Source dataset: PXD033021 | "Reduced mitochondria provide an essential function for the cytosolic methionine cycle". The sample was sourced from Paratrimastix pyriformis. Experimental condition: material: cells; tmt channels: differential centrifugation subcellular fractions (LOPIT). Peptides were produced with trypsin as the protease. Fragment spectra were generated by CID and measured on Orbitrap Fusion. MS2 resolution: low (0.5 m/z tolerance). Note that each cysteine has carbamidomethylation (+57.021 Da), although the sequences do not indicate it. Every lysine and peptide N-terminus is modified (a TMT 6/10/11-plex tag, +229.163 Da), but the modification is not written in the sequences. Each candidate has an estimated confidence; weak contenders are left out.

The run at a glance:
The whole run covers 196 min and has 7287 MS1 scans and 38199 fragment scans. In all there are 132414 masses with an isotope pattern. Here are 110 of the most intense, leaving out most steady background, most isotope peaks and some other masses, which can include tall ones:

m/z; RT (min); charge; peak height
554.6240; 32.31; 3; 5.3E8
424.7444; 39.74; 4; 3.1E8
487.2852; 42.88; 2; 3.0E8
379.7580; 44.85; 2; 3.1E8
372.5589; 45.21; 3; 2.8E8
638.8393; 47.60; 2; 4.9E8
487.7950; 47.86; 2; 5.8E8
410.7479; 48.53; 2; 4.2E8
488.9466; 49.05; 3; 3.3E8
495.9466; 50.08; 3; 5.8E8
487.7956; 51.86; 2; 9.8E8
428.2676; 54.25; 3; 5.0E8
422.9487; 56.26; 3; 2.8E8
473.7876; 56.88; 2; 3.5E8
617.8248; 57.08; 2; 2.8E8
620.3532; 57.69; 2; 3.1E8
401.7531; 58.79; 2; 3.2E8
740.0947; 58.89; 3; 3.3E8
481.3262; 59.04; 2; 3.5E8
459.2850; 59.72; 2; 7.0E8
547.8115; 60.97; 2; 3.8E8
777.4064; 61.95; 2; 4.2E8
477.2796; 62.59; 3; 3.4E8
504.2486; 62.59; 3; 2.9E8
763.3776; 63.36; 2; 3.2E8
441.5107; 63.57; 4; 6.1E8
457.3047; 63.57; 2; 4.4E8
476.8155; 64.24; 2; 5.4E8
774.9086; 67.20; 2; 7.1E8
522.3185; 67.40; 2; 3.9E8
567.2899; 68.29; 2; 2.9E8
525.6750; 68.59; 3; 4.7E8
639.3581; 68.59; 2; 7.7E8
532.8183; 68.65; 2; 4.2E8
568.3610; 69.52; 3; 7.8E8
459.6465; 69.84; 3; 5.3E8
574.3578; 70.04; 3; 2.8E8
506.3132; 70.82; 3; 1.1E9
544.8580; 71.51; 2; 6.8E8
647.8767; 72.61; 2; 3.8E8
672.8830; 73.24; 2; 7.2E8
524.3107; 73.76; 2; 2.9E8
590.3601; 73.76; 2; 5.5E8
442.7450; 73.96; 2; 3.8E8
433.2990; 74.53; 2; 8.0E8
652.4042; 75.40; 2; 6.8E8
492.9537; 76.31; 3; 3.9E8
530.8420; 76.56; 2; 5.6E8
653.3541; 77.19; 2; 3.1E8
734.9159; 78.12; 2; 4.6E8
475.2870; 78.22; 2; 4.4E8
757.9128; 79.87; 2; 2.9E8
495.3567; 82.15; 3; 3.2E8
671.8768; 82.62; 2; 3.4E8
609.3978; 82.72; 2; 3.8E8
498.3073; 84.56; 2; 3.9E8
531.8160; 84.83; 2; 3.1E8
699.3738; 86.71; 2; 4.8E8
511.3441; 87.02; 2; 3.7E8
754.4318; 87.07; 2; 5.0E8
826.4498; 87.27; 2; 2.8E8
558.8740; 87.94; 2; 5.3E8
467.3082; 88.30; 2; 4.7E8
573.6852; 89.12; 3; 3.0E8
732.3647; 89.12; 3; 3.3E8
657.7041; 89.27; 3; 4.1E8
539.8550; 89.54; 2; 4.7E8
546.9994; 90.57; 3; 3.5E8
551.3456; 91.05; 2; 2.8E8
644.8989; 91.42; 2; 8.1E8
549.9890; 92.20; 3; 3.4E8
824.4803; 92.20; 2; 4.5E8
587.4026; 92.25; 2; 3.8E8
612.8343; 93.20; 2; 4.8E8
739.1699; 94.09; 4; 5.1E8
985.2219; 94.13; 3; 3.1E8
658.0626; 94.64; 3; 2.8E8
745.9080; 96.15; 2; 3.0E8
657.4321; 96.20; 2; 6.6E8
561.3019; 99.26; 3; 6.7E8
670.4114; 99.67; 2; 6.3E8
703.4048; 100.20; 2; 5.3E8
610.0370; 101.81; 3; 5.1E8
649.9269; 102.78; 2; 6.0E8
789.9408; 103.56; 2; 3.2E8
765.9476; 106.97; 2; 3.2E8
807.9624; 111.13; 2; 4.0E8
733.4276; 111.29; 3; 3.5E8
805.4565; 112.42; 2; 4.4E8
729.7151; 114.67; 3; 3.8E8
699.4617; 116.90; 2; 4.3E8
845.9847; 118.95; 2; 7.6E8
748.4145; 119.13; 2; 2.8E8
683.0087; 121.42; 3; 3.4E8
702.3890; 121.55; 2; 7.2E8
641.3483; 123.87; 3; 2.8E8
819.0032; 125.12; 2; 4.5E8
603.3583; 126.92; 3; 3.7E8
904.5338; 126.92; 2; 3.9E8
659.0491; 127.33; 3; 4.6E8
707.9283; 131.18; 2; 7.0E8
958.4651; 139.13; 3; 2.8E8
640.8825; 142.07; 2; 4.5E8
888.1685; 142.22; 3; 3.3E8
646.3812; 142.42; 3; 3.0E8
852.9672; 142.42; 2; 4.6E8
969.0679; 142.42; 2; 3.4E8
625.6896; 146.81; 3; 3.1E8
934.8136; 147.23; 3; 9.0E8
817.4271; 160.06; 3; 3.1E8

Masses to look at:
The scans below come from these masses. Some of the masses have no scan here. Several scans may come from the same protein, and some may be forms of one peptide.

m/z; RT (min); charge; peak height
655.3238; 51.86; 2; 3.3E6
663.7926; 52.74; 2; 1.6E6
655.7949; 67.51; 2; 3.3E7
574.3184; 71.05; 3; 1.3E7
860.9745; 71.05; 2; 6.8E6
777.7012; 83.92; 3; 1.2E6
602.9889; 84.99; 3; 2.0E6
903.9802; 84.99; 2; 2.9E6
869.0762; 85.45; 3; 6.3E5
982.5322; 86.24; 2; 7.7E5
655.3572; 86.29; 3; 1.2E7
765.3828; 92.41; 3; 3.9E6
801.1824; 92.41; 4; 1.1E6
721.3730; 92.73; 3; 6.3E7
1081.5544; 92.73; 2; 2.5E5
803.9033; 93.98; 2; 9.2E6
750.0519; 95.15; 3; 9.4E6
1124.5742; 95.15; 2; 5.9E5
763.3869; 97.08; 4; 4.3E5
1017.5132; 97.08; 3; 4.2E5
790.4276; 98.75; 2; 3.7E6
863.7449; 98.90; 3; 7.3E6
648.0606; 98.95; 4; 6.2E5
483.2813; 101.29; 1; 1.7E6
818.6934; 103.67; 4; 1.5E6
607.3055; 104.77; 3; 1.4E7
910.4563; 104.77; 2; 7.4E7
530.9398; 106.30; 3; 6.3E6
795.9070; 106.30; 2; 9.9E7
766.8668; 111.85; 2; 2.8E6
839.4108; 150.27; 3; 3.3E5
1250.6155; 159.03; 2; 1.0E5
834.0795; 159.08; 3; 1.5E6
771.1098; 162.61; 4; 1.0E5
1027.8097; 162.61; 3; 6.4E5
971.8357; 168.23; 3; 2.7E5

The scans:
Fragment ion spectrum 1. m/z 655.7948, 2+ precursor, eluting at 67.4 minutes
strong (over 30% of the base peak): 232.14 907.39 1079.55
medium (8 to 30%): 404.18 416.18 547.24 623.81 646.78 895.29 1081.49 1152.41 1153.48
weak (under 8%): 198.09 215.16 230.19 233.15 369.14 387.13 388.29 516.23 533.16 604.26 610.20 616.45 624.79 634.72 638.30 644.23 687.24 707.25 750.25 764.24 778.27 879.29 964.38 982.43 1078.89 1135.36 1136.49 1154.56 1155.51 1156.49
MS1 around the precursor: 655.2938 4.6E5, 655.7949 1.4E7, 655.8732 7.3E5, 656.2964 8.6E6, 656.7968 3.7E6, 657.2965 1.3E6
Fragment matches:
y2: 232.14
y4: 404.18
y6: 604.26
y7: 764.24
y8: 895.29
b1: 416.18
b2: 547.24
b3: 707.25
b4: 778.27
b5: 907.39
b6: 964.38
b7: 1079.55
b8: 1136.49
y2-NH3: 215.16
y4-NH3: 387.13
a1: 388.29
a5: 879.29
p-H2O 2+: 646.78
First choice: WMCAEGDGR
ID confidence: 99%
Protein: Fascin-like domain-containing protein (PAPYR_8497, A0ABQ8UF56)

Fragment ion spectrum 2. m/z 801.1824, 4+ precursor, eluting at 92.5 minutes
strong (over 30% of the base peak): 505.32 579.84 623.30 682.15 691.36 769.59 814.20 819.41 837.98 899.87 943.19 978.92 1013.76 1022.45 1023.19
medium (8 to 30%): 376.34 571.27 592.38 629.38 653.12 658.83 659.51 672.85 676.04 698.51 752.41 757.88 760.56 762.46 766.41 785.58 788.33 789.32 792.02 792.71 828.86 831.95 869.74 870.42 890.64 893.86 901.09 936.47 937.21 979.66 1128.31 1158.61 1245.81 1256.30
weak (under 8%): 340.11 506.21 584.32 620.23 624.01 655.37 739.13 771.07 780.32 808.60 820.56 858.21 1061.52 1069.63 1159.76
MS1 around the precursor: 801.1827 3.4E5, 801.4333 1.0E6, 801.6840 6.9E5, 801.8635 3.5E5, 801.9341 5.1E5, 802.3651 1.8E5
Fragment matches:
y1: 376.34
y2: 505.32
y3: 691.36
y4: 762.46
y5: 819.41
y7: 1061.52
y8: 1158.61
y8 2+: 579.84
y9: 1245.81
y9 2+: 623.30
y10 2+: 658.83
b6 2+: 592.38
b8 2+: 698.51
b12 2+: 870.42
b14 2+: 978.92
b14 3+: 653.12
b15 2+: 1022.45
b15 3+: 682.15
b17 2+: 1128.31
b19 3+: 814.20
b20 2+: 1256.30
b20 3+: 837.98
b21 3+: 899.87
y12-H2O 2+: 780.32
b15-H2O 2+: 1013.76
b22 3+ or b13 2+: 943.19
y2 13C: 506.21
y5 13C: 820.56
y8 13C: 1159.76
First choice: HFLQAKPDGTANFASPNQGAWEK
ID confidence: 99%
Protein: Fascin-like domain-containing protein (PAPYR_8497, A0ABQ8UF56)

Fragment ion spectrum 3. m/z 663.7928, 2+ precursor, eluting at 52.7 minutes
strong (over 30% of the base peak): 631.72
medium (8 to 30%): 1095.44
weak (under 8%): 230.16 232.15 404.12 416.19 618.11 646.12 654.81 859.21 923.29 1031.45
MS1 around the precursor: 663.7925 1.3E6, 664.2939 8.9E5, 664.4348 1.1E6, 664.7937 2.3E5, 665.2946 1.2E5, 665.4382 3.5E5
Against scan 1, the neutral mass is about 16.00 Da heavier. Shared peaks include that scan's b1, y2 and y4. Moved by the same mass: that scan's b5 to 923.29, b7 to 1095.44.
Fragment matches:
y2: 232.15
y4: 404.12
b1: 416.19
b5: 923.29
b7: 1095.44
p-H2O 2+: 654.81
First choice: WM(+15.99)CAEGDGR
ID confidence: 90%
Protein: Fascin-like domain-containing protein (PAPYR_8497, A0ABQ8UF56)

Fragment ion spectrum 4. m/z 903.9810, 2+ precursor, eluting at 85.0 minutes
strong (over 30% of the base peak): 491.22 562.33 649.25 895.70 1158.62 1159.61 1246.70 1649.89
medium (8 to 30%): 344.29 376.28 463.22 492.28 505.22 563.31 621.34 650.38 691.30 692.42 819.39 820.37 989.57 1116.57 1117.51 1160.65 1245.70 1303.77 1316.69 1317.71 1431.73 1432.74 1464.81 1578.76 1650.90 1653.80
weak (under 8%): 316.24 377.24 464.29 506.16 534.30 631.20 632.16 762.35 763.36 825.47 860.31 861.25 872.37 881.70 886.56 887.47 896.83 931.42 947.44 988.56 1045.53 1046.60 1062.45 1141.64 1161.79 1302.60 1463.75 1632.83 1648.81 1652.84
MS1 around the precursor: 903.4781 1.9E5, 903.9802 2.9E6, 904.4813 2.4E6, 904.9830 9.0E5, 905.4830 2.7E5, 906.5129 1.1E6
Against scan 2, the neutral mass is about 1394.75 Da lighter. Shared peaks include scan 2's y1, y2, y3, y4, y5, y8 and y9.
Fragment matches:
y1: 376.28
y2: 505.22
y3: 691.30
y4: 762.35
y5: 819.39
y6: 947.44
y8: 1158.62
y9: 1245.70
y10: 1316.69
y11: 1463.75
b1: 344.29
b2: 491.22
b3: 562.33
b4: 649.25
b6: 860.31
b7: 988.56
b8: 1045.53
b9: 1116.57
b10: 1302.60
b11: 1431.73
y8-NH3: 1141.64
b4-H2O: 631.20
a1: 316.24
a2: 463.22
a3: 534.30
a4: 621.34
y1 13C: 377.24
b2 13C: 492.28
y2 13C: 506.16
b3 13C: 563.31
y3 13C: 692.42
b8 13C: 1046.60
First choice: NFASPNQGAWEK
ID confidence: 99%
Protein: Fascin-like domain-containing protein (PAPYR_8497, A0ABQ8UF56)

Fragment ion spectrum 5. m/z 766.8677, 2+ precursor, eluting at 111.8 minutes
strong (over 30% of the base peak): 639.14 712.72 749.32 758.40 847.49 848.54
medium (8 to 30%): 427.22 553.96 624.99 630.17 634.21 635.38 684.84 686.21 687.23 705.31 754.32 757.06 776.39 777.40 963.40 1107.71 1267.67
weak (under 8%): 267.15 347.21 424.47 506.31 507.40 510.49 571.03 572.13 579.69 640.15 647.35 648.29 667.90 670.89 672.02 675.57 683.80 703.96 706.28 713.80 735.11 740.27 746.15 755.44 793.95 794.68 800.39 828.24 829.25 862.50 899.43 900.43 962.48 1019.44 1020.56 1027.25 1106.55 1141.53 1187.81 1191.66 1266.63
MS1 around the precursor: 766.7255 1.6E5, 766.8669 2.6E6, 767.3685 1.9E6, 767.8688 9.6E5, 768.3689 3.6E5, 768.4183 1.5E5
Fragment matches:
y2: 267.15
y3: 427.22
y5: 571.03
y6: 686.21
y7: 757.06
y8: 828.24
y9: 899.43
y10: 1027.25
b2: 506.31
b3: 634.21
b4: 705.31
b5: 776.39
b6: 847.49
b7: 962.48
b8: 1019.44
b9: 1106.55
b10: 1266.63
y6 13C: 687.23
b4 13C: 706.28
First choice: YLQAAADGSCTF
ID confidence: 99%
Protein: Fascin-like domain-containing protein (PAPYR_8497, A0ABQ8UF56)

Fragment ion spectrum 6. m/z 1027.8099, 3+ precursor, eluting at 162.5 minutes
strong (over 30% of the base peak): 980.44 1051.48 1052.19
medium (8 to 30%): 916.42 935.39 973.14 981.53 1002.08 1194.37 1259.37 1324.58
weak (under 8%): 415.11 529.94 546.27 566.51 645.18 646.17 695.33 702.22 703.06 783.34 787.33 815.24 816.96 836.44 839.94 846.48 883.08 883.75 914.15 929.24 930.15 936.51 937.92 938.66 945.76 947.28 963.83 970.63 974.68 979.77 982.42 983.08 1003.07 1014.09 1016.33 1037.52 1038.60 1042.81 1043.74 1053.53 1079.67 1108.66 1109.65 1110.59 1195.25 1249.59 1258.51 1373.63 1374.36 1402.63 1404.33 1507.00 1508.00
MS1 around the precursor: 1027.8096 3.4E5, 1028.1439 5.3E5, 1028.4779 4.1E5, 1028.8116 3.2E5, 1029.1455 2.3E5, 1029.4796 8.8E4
Fragment matches:
y9: 980.44
y10: 1079.67
b6: 787.33
b7: 916.42
b15 2+: 937.92
b16 2+: 1002.08
b17 2+: 1051.48
b20 2+: 1194.37
b23 2+: 1373.63
y9 13C: 981.53
First choice: DAAGGWETFEMANHQQVPGMEMVGIF
ID confidence: 90%
Protein: Fascin-like domain-containing protein (PAPYR_8497, A0ABQ8UF56)

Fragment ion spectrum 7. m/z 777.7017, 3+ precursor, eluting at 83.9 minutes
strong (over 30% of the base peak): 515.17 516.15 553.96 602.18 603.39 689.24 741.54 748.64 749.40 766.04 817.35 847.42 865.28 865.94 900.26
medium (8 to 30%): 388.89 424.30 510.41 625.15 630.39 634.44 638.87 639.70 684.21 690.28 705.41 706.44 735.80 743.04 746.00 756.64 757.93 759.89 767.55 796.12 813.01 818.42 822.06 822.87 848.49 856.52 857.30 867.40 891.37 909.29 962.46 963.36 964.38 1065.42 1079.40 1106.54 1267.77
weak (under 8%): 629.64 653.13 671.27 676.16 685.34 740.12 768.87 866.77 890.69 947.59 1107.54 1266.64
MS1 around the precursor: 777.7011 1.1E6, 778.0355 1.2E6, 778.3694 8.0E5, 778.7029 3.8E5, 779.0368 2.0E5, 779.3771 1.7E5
Relative to scan 5, the neutral mass is about 798.36 Da heavier. Shared peaks include that scan's b4, b6, b7, b9 and b10. Moved by the same mass: scan 5's y2 to 1065.42 (y9 here).
Fragment matches:
y4: 515.17
y5: 602.18
y6: 689.24
y7: 817.35
y8: 964.38
y9: 1065.42
y13 2+: 743.04
b4: 705.41
b6: 847.42
b7: 962.46
b8 2+: 510.41
b9: 1106.54
b9 2+: 553.96
b10: 1266.64
b11 2+: 684.21
b12 2+: 757.93
b13 2+: 822.06
b14 2+: 865.28
b18 2+: 1079.40
y6-H2O: 671.27
b13-H2O 2+: 813.01
b14-H2O 2+: 856.52
y4 13C: 516.15
y6 13C: 690.28
b4 13C: 706.44
y7 13C: 818.42
b6 13C: 848.49
b7 13C: 963.36
b9 13C: 1107.54
First choice: YLQAAADGSCTFQSSPNER
ID confidence: 99%
Protein: Fascin-like domain-containing protein (PAPYR_8497, A0ABQ8UF56)

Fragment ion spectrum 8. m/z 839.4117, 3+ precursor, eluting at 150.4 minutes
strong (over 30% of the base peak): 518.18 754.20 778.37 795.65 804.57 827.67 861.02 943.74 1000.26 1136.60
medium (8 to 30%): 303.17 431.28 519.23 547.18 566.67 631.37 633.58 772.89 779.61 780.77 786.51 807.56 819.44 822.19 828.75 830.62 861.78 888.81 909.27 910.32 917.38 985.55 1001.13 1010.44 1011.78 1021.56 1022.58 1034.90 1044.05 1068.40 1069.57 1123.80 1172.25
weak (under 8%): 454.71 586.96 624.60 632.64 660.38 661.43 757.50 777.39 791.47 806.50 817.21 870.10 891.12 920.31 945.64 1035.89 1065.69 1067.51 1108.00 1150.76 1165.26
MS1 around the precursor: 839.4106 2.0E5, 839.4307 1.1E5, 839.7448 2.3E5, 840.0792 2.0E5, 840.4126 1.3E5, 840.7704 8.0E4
Fragment matches:
y3: 303.17
y4: 431.28
y5: 518.18
y6: 631.37
y7: 778.37
y8: 909.27
y9: 1010.44
b6: 807.56
b8: 1021.56
b9: 1150.76
b10 2+: 633.58
b12 2+: 754.20
b13 2+: 804.57
b14 2+: 870.10
b15 2+: 943.74
b16 2+: 1000.26
b3-H2O: 547.18
b13-H2O 2+: 795.65
b14-H2O 2+: 861.02
y5 13C: 519.23
y8 13C: 910.32
b8 13C: 1022.58
First choice: GMM(+15.99)GGQTLEDQLTMFLSQGAR
ID confidence: 55%
Not ruled out: GM(+15.99)MGGQTLEDQLTMFLSQGAR (45%)
Same sequence; the site is what is uncertain.
Protein: Fascin-like domain-containing protein (PAPYR_8497, A0ABQ8UF56)

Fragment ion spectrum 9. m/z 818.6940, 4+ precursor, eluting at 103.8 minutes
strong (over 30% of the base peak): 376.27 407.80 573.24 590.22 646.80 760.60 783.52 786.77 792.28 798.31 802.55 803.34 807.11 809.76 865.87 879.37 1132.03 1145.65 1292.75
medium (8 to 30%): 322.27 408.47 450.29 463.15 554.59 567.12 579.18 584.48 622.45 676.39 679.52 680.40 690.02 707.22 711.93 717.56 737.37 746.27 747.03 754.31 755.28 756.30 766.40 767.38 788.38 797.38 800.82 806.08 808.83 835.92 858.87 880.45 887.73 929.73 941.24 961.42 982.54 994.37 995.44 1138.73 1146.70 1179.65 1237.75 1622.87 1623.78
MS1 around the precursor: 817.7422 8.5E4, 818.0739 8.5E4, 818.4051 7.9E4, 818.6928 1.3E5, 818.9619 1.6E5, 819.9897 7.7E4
Fragment matches: nothing assigned
First choice: unassigned

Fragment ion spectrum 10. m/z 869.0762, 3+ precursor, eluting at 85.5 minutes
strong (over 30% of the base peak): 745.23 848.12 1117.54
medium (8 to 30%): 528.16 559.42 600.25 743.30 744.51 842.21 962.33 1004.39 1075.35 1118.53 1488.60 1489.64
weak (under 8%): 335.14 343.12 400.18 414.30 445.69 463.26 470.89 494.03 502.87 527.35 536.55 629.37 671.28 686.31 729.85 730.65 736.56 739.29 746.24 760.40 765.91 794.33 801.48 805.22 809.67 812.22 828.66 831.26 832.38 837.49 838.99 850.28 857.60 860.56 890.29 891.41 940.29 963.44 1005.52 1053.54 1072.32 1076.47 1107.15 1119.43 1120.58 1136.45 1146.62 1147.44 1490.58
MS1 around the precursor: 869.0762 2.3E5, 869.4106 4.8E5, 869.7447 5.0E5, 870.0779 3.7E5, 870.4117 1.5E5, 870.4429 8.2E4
Fragment matches:
y2: 335.14
y3: 463.26
y4: 600.25
y5: 671.28
y6: 831.26
y7: 962.33
y8: 1075.35
y12: 1488.60
y12 2+: 745.23
y13 2+: 801.48
b2: 400.18
b3: 528.16
b4: 629.37
b5: 686.31
b6: 743.30
b7: 890.29
b8: 1004.39
b9: 1117.54
b9 2+: 559.42
b13 2+: 765.91
y7 13C: 963.44
b8 13C: 1005.52
y8 13C: 1076.47
b9 13C: 1118.53
y12 13C: 1489.64
First choice: VAQTGGM(+15.99)NIPNMALMCAHQCR
ID confidence: 99%
Protein: Fascin-like domain-containing protein (PAPYR_8497, A0ABQ8UF56)

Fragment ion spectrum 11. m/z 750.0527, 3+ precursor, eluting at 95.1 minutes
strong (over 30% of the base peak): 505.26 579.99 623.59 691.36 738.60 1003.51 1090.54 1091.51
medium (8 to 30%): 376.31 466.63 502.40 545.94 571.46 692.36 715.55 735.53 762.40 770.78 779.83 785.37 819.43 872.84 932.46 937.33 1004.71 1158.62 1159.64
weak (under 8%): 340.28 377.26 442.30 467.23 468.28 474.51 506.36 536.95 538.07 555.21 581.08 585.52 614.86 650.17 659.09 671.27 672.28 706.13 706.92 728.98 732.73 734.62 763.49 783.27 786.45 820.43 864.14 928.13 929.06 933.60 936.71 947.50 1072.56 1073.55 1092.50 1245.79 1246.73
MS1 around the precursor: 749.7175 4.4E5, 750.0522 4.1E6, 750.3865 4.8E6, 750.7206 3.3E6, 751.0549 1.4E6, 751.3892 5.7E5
Against scan 4, this peptide measures about 441.19 Da heavier. The peaks in common include that scan's y1, y2, y3, y4, y5, y6 and y8. Shifted by that mass: that scan's b1 to 785.37 (b6 here), b2 to 932.46 (b7 here), b3 to 1003.51 (b8 here), b4 to 1090.54 (b9 here).
Fragment matches:
y1: 376.31
y2: 505.26
y3: 691.36
y4: 762.40
y5: 819.43
y6: 947.50
y8: 1158.62
y8 2+: 579.99
y9 2+: 623.59
b2: 442.30
b5: 671.27
b6: 785.37
b7: 932.46
b8: 1003.51
b8 2+: 502.40
b9: 1090.54
b9 2+: 545.94
b12 2+: 715.55
b14 2+: 779.83
b15 2+: 872.84
b16 2+: 937.33
b9-H2O: 1072.56
y1 13C: 377.26
y2 13C: 506.36
y3 13C: 692.36
y4 13C: 763.49
b6 13C: 786.45
y5 13C: 820.43
b7 13C: 933.60
b9 13C: 1091.51
y8 13C: 1159.64
First choice: PDGTANFASPNQGAWEK
ID confidence: 99%
Protein: Fascin-like domain-containing protein (PAPYR_8497, A0ABQ8UF56)

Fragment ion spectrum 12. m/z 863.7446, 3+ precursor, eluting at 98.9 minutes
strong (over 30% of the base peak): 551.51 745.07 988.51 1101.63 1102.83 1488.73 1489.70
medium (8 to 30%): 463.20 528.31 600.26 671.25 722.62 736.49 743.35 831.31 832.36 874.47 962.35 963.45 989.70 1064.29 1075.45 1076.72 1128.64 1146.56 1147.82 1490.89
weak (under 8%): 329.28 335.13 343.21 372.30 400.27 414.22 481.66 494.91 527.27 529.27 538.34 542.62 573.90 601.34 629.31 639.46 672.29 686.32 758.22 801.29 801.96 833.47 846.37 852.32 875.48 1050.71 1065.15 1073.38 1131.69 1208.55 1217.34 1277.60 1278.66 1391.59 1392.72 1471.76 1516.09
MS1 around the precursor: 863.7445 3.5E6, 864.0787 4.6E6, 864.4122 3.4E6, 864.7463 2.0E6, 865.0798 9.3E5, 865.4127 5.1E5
Compared with scan 10, the neutral mass is about 15.99 Da lighter. Recurring here: scan 10's y4, y5, y6, y7, y8, y12, y12 2+ and y13 2+. Shifted by that mass, divided by the ion's charge: that scan's b7 to 874.47, b8 to 988.51, b9 to 1101.63, b9 2+ to 551.51.
Fragment matches:
y2: 335.13
y3: 463.20
y4: 600.26
y5: 671.25
y6: 831.31
y7: 962.35
y7 2+: 481.66
y8: 1075.45
y8 2+: 538.34
y9: 1146.56
y9 2+: 573.90
y10: 1277.60
y10 2+: 639.46
y11: 1391.59
y12: 1488.73
y12 2+: 745.07
y13 2+: 801.29
b1: 329.28
b2: 400.27
b3: 528.31
b4: 629.31
b5: 686.32
b6: 743.35
b7: 874.47
b8: 988.51
b9: 1101.63
b9 2+: 551.51
b12 2+: 722.62
b18 2+: 1064.29
b20 2+: 1208.55
y12-NH3 2+: 736.49
a2: 372.30
b3 13C: 529.27
y5 13C: 672.29
y6 13C: 832.36
b7 13C: 875.48
y7 13C: 963.45
b8 13C: 989.70
b9 13C: 1102.83
y10 13C: 1278.66
y11 13C: 1392.72
y12 13C: 1489.70
First choice: VAQTGGMNIPNMALMCAHQCR
ID confidence: 99%
Protein: Fascin-like domain-containing protein (PAPYR_8497, A0ABQ8UF56)

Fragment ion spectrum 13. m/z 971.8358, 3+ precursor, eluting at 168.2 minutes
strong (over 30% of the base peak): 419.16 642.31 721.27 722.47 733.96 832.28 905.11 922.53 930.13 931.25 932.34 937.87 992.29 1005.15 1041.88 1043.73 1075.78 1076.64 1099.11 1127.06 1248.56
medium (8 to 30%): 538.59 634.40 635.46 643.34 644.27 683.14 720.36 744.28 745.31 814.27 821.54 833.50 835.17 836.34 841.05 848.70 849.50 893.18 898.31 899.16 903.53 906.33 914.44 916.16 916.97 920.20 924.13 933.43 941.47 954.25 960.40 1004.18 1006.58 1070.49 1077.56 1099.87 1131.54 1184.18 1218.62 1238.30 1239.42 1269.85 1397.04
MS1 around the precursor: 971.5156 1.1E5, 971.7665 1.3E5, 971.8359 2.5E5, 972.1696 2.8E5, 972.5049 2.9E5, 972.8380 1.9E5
Fragment matches:
y4: 419.16
y8: 832.28
y9: 931.25
b5: 744.28
b17 2+: 992.29
b18 2+: 1041.88
b20 2+: 1127.06
b21 2+: 1184.18
b22 2+: 1248.56
b15-H2O 2+: 905.11
y8-H2O or b13 2+: 814.27
y9-NH3 or b15 2+: 914.44
y11-NH3 or b19 2+: 1070.49
y9 13C: 932.34
First choice: DGQLTPVEVVQACSLVGVGIDQPTAM
ID confidence: 60%
Protein: Fascin-like domain-containing protein (PAPYR_8497, A0ABQ8UF56), if the peptide is right

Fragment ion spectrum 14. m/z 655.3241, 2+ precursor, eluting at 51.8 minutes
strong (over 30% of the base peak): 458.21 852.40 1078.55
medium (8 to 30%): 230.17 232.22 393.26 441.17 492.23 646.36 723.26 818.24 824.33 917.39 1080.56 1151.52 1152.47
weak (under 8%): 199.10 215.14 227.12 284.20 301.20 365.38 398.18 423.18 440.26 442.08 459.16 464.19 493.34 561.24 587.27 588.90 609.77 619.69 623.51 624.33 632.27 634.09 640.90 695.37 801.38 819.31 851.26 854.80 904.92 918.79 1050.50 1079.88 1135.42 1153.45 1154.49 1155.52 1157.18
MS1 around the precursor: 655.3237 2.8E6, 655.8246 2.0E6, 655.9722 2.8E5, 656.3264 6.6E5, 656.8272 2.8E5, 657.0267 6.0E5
Fragment matches:
y2: 232.22
y4: 458.21
y5: 587.27
y7: 818.24
y8: 917.39
b1: 393.26
b2: 492.23
b4: 723.26
b5: 852.40
b7: 1078.55
b8: 1135.42
y4-H2O: 440.26
y4-NH3: 441.17
a1: 365.38
a2: 464.19
a3: 624.33
a5: 824.33
a7: 1050.50
p-H2O 2+: 646.36
y4-NH3 13C: 442.08
b2 13C: 493.34
y7 13C: 819.31
First choice: YVCAEPEGR
ID confidence: 99%
Protein: Fascin-like domain-containing protein (PAPYR_8497, A0ABQ8UF56)

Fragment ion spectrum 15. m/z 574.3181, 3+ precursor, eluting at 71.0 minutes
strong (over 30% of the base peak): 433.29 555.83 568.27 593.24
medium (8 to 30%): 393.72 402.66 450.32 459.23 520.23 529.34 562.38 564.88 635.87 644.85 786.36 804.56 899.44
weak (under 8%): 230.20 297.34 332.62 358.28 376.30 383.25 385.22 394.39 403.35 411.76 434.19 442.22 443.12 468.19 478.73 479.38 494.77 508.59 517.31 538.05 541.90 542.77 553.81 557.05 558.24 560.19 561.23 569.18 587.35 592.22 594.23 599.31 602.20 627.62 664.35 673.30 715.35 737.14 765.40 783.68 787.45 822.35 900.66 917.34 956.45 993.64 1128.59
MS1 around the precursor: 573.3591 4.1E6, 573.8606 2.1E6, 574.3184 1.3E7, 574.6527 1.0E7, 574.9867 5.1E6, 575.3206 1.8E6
Fragment matches:
y1: 376.30
y2: 433.29
y3: 593.24
y4: 664.35
y4 2+: 332.62
y5: 765.40
y5 2+: 383.25
y6: 822.35
y6 2+: 411.76
y7 2+: 468.19
y9 2+: 560.19
b4: 602.20
b5: 715.35
b6: 786.36
b6 2+: 393.72
b7: 899.44
b7 2+: 450.32
b8: 956.45
b8 2+: 478.73
b9 2+: 529.34
b10: 1128.59
b10 2+: 564.88
b11 2+: 644.85
b12 2+: 673.30
y6-H2O 2+: 402.66
y7-H2O 2+: 459.23
y8-H2O 2+: 494.77
b9-H2O 2+: 520.23
b10-H2O 2+: 555.83
b11-H2O 2+: 635.87
p-H2O 3+: 568.27
y2 13C: 434.19
y3 13C: 594.23
b6 13C: 787.45
First choice: SGNNLALGTACGK
ID confidence: 99%
Protein: 60S ribosomal protein L30 (PAPYR_9459, A0ABQ8UCE6)

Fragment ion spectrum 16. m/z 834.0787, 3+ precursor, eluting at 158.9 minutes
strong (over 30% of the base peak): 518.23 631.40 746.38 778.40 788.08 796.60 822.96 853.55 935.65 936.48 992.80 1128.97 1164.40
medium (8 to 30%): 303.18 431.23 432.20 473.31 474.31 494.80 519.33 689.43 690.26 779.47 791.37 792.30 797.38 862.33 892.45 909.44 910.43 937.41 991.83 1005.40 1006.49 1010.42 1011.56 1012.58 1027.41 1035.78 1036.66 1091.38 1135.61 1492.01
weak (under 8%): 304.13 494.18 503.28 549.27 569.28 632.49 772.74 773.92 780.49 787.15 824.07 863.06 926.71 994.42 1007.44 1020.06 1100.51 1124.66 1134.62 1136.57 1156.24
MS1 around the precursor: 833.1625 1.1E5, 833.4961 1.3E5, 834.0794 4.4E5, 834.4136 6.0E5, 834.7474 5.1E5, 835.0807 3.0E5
Fragment matches:
y3: 303.18
y4: 431.23
y5: 518.23
y6: 631.40
y7: 778.40
y8: 909.44
y9: 1010.42
b3: 549.27
b6: 791.37
b7: 892.45
b8: 1005.40
b8 2+: 503.28
b9: 1134.62
b11 2+: 689.43
b13 2+: 796.60
b14 2+: 862.33
b15 2+: 935.65
b16 2+: 991.83
b17 2+: 1035.78
y5 13C: 519.33
y6 13C: 632.49
y7 13C: 779.47
y8 13C: 910.43
First choice: GMMGGQTLEDQLTMFLSQGAR
ID confidence: 99%
Protein: Fascin-like domain-containing protein (PAPYR_8497, A0ABQ8UF56)

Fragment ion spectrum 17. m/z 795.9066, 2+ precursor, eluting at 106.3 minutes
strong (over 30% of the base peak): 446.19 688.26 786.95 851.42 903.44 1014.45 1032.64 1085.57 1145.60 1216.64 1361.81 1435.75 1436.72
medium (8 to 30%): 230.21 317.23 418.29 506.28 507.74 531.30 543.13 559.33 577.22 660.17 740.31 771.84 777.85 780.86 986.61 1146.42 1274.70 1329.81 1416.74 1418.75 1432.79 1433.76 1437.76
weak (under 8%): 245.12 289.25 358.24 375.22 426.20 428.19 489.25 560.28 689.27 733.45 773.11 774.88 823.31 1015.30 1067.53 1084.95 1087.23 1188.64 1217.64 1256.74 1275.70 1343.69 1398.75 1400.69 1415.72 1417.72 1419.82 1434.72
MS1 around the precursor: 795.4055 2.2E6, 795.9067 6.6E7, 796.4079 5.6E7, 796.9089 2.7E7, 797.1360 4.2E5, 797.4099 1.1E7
Fragment matches:
y3: 375.22
y4: 506.28
y5: 577.22
y6: 740.31
y7: 903.44
y8: 1032.64
y9: 1145.60
y10: 1274.70
b1: 317.23
b2: 446.19
b3: 559.33
b4: 688.26
b5: 851.42
b6: 1014.45
b7: 1085.57
b8: 1216.64
b9: 1329.81
b10: 1416.74
y2-NH3: 245.12
y3-NH3: 358.24
y4-NH3: 489.25
y8-H2O 2+: 507.74
y10-H2O: 1256.74
b2-H2O: 428.19
b7-H2O: 1067.53
b10-H2O: 1398.75
a1: 289.25
a2: 418.29
a3: 531.30
a8: 1188.64
p-H2O 2+: 786.95
b4 13C: 689.27
b6 13C: 1015.30
y9 13C: 1146.42
b8 13C: 1217.64
y10 13C: 1275.70
b10 13C: 1417.72
First choice: SEIEYYAMLSR
ID confidence: 99%
Protein: 60S ribosomal protein L30 (PAPYR_9459, A0ABQ8UCE6)

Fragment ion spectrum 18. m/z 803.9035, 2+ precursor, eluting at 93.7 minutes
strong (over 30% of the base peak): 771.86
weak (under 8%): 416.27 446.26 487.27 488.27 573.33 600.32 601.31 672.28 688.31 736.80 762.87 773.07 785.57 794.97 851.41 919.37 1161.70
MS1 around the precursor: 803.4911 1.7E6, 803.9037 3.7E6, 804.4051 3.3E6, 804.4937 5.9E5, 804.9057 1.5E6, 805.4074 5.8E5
Relative to scan 17, this peptide measures about 15.99 Da heavier. Shared peaks include that scan's b2, b4 and b5.
Fragment matches:
b2: 446.26
b4: 688.31
b5: 851.41
p-H2O 2+: 794.97
First choice: SEIEYYAM(+15.99)LSR
ID confidence: 90%
Protein: 60S ribosomal protein L30 (PAPYR_9459, A0ABQ8UCE6)

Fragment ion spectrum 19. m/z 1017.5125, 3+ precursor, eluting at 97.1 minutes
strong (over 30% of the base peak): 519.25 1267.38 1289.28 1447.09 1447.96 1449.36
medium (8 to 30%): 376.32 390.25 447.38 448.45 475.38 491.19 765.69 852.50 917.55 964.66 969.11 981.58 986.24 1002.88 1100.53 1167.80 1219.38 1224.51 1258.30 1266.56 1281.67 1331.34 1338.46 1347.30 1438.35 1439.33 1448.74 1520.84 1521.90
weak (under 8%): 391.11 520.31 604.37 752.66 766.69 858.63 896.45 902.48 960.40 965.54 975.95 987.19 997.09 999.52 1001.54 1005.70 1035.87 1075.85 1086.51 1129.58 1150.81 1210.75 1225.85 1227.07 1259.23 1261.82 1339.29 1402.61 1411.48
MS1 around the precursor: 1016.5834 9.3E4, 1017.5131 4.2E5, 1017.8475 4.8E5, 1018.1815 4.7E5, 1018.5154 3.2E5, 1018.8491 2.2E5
Fragment matches:
y1: 376.32
y2: 475.38
y3: 604.37
y5: 852.50
y6: 981.58
y9: 1281.67
y12: 1520.84
y15 2+: 975.95
y21 2+: 1266.56
y22 2+: 1331.34
b1: 390.25
b2: 519.25
b6: 902.48
b7: 1001.54
b22 2+: 1338.46
a2 or y6 2+: 491.19
y19 2+ or y7: 1167.80
b20 2+ or y8: 1224.51
b2 13C: 520.31
y12 13C: 1521.90
First choice: CEPTGQVVCNRPAAGGWETFEVK
ID confidence: 99%
Protein: Fascin-like domain-containing protein (PAPYR_8497, A0ABQ8UF56)

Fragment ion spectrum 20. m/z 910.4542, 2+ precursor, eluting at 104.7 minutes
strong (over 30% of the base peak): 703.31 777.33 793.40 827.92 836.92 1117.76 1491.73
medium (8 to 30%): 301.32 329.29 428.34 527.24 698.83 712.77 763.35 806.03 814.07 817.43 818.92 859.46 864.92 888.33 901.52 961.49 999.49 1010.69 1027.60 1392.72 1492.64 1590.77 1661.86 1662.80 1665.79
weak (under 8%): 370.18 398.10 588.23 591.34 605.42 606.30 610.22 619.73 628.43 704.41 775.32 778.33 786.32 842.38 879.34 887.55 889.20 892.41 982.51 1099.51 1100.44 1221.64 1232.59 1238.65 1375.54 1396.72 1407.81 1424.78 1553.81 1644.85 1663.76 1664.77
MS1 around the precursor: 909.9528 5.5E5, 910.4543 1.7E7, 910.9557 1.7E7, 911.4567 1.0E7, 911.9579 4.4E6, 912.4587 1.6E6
Fragment matches:
y7: 793.40
y9: 961.49
y10: 1117.76
y11: 1232.59
y12: 1392.72
y13: 1491.73
b1: 329.29
b2: 428.34
b4: 703.31
b5: 859.46
b7: 1027.60
b9 2+: 591.34
b10: 1238.65
b11: 1424.78
b12: 1553.81
b12 2+: 777.33
b13 2+: 827.92
y7-H2O: 775.32
y10-H2O: 1099.51
y12-NH3: 1375.54
b5-NH3: 842.38
b10-NH3: 1221.64
b11-NH3: 1407.81
a1: 301.32
a11: 1396.72
p-H2O 2+: 901.52
b4 13C: 704.41
y13 13C: 1492.64
First choice: VVCDRPAPGGWETF
ID confidence: 99%
Protein: Fascin-like domain-containing protein (PAPYR_8497, A0ABQ8UF56)

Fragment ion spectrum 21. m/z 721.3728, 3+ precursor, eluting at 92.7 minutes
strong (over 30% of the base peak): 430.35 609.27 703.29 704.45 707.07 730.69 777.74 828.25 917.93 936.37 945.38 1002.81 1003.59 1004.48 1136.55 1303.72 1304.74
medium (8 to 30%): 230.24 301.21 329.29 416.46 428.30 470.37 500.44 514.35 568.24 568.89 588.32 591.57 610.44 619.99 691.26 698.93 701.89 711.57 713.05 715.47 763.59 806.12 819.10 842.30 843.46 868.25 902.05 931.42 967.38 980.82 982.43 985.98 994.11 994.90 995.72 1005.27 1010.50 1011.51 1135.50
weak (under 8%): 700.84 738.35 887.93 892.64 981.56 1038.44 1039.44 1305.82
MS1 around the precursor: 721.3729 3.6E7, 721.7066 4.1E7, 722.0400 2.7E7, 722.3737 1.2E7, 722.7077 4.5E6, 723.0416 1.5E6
Against scan 20, the neutral mass is about 342.20 Da heavier. Shared peaks include that scan's b1, b2, b4, b9 2+, b12 2+ and b13 2+. Moved by the same mass: scan 20's y7 to 1135.50 (y10 here), y9 to 1303.72 (y12 here).
Fragment matches:
y5: 609.27
y6: 738.35
y8: 981.56
y9: 1038.44
y10: 1135.50
y10 2+: 568.24
y12: 1303.72
y13 2+: 730.69
y15 2+: 868.25
y16 2+: 917.93
b1: 329.29
b2: 428.30
b3: 588.32
b4: 703.29
b5 2+: 430.35
b7 2+: 514.35
b9 2+: 591.57
b10 2+: 619.99
b11 2+: 713.05
b12 2+: 777.74
b13 2+: 828.25
b15 2+: 945.38
b16 2+: 994.90
b5-NH3: 842.30
b7-NH3: 1010.50
b13-H2O 2+: 819.10
b14-H2O 2+: 892.64
a1: 301.21
p-H2O 3+: 715.47
y5 13C: 610.44
b4 13C: 704.45
b5-NH3 13C: 843.46
b7-NH3 13C: 1011.51
First choice: VVCDRPAPGGWETFSVR
ID confidence: 99%
Protein: Fascin-like domain-containing protein (PAPYR_8497, A0ABQ8UF56)

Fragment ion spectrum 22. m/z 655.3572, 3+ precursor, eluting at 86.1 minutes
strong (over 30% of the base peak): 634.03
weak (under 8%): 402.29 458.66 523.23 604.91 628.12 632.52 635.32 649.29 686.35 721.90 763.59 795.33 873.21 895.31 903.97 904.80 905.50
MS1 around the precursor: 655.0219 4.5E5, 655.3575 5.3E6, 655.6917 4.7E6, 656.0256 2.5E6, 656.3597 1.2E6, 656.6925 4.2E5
Fragment matches:
b3 2+: 402.29
b5 2+: 523.23
b8 2+: 721.90
First choice: KSEIEYYAM(+15.99)LSR
ID confidence: 90%
Protein: 60S ribosomal protein L30 (PAPYR_9459, A0ABQ8UCE6)

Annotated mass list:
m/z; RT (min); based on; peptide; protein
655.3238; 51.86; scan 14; YVCAEPEGR; Fascin-like domain-containing protein (A0ABQ8UF56)
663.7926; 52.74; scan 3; WM(+15.99)CAEGDGR; Fascin-like domain-containing protein (A0ABQ8UF56)
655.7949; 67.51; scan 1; WMCAEGDGR; Fascin-like domain-containing protein (A0ABQ8UF56)
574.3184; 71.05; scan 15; SGNNLALGTACGK; 60S ribosomal protein L30 (A0ABQ8UCE6)
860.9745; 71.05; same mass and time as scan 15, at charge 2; SGNNLALGTACGK; 60S ribosomal protein L30 (A0ABQ8UCE6)
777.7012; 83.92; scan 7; YLQAAADGSCTFQSSPNER; Fascin-like domain-containing protein (A0ABQ8UF56)
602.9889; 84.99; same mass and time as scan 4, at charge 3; NFASPNQGAWEK; Fascin-like domain-containing protein (A0ABQ8UF56)
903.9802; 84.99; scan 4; NFASPNQGAWEK; Fascin-like domain-containing protein (A0ABQ8UF56)
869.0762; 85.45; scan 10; VAQTGGM(+15.99)NIPNMALMCAHQCR; Fascin-like domain-containing protein (A0ABQ8UF56)
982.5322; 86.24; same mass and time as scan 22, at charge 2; KSEIEYYAM(+15.99)LSR; 60S ribosomal protein L30 (A0ABQ8UCE6)
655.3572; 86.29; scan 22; KSEIEYYAM(+15.99)LSR; 60S ribosomal protein L30 (A0ABQ8UCE6)
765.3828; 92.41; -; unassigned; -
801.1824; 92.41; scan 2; HFLQAKPDGTANFASPNQGAWEK; Fascin-like domain-containing protein (A0ABQ8UF56)
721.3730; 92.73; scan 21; VVCDRPAPGGWETFSVR; Fascin-like domain-containing protein (A0ABQ8UF56)
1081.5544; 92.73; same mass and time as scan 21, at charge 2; VVCDRPAPGGWETFSVR; Fascin-like domain-containing protein (A0ABQ8UF56)
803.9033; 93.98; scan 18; SEIEYYAM(+15.99)LSR; 60S ribosomal protein L30 (A0ABQ8UCE6)
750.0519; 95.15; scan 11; PDGTANFASPNQGAWEK; Fascin-like domain-containing protein (A0ABQ8UF56)
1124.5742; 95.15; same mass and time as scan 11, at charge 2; PDGTANFASPNQGAWEK; Fascin-like domain-containing protein (A0ABQ8UF56)
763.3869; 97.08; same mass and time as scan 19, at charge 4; CEPTGQVVCNRPAAGGWETFEVK; Fascin-like domain-containing protein (A0ABQ8UF56)
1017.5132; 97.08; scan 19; CEPTGQVVCNRPAAGGWETFEVK; Fascin-like domain-containing protein (A0ABQ8UF56)
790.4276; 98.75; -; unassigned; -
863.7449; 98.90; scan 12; VAQTGGMNIPNMALMCAHQCR; Fascin-like domain-containing protein (A0ABQ8UF56)
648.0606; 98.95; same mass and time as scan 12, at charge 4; VAQTGGMNIPNMALMCAHQCR; Fascin-like domain-containing protein (A0ABQ8UF56)
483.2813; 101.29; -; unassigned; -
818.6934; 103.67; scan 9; unassigned; -
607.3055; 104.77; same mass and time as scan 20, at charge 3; VVCDRPAPGGWETF; Fascin-like domain-containing protein (A0ABQ8UF56)
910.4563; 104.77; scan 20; VVCDRPAPGGWETF; Fascin-like domain-containing protein (A0ABQ8UF56)
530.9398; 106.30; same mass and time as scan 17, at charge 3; SEIEYYAMLSR; 60S ribosomal protein L30 (A0ABQ8UCE6)
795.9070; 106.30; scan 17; SEIEYYAMLSR; 60S ribosomal protein L30 (A0ABQ8UCE6)
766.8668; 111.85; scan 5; YLQAAADGSCTF; Fascin-like domain-containing protein (A0ABQ8UF56)
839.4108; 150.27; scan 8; GMM(+15.99)GGQTLEDQLTMFLSQGAR (site uncertain); Fascin-like domain-containing protein (A0ABQ8UF56)
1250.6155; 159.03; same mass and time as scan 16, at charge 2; GMMGGQTLEDQLTMFLSQGAR; Fascin-like domain-containing protein (A0ABQ8UF56)
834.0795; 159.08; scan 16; GMMGGQTLEDQLTMFLSQGAR; Fascin-like domain-containing protein (A0ABQ8UF56)
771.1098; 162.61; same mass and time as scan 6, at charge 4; DAAGGWETFEMANHQQVPGMEMVGIF; Fascin-like domain-containing protein (A0ABQ8UF56)
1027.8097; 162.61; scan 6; DAAGGWETFEMANHQQVPGMEMVGIF; Fascin-like domain-containing protein (A0ABQ8UF56)
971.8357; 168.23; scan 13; DGQLTPVEVVQACSLVGVGIDQPTAM (uncertain); Fascin-like domain-containing protein (A0ABQ8UF56), if the peptide is right

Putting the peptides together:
- Scans 1, 2, 3, 4, 5, 6, 7, 8, 10, 11, 12, 14, 16, 19, 20 and 21: 13 peptides of Fascin-like domain-containing protein (PAPYR_8497, A0ABQ8UF56). These scans cover residues 5-25, 57-77, 282-300, 322-330, 336-361, 382-407, 425-447 and 470-492 of its 493 residues. Scan 13 may belong here too.
- Scans 15, 17, 18 and 22: 3 peptides of 60S ribosomal protein L30 (PAPYR_9459, A0ABQ8UCE6). These scans cover residues 59-70 and 77-89 of its 111 residues.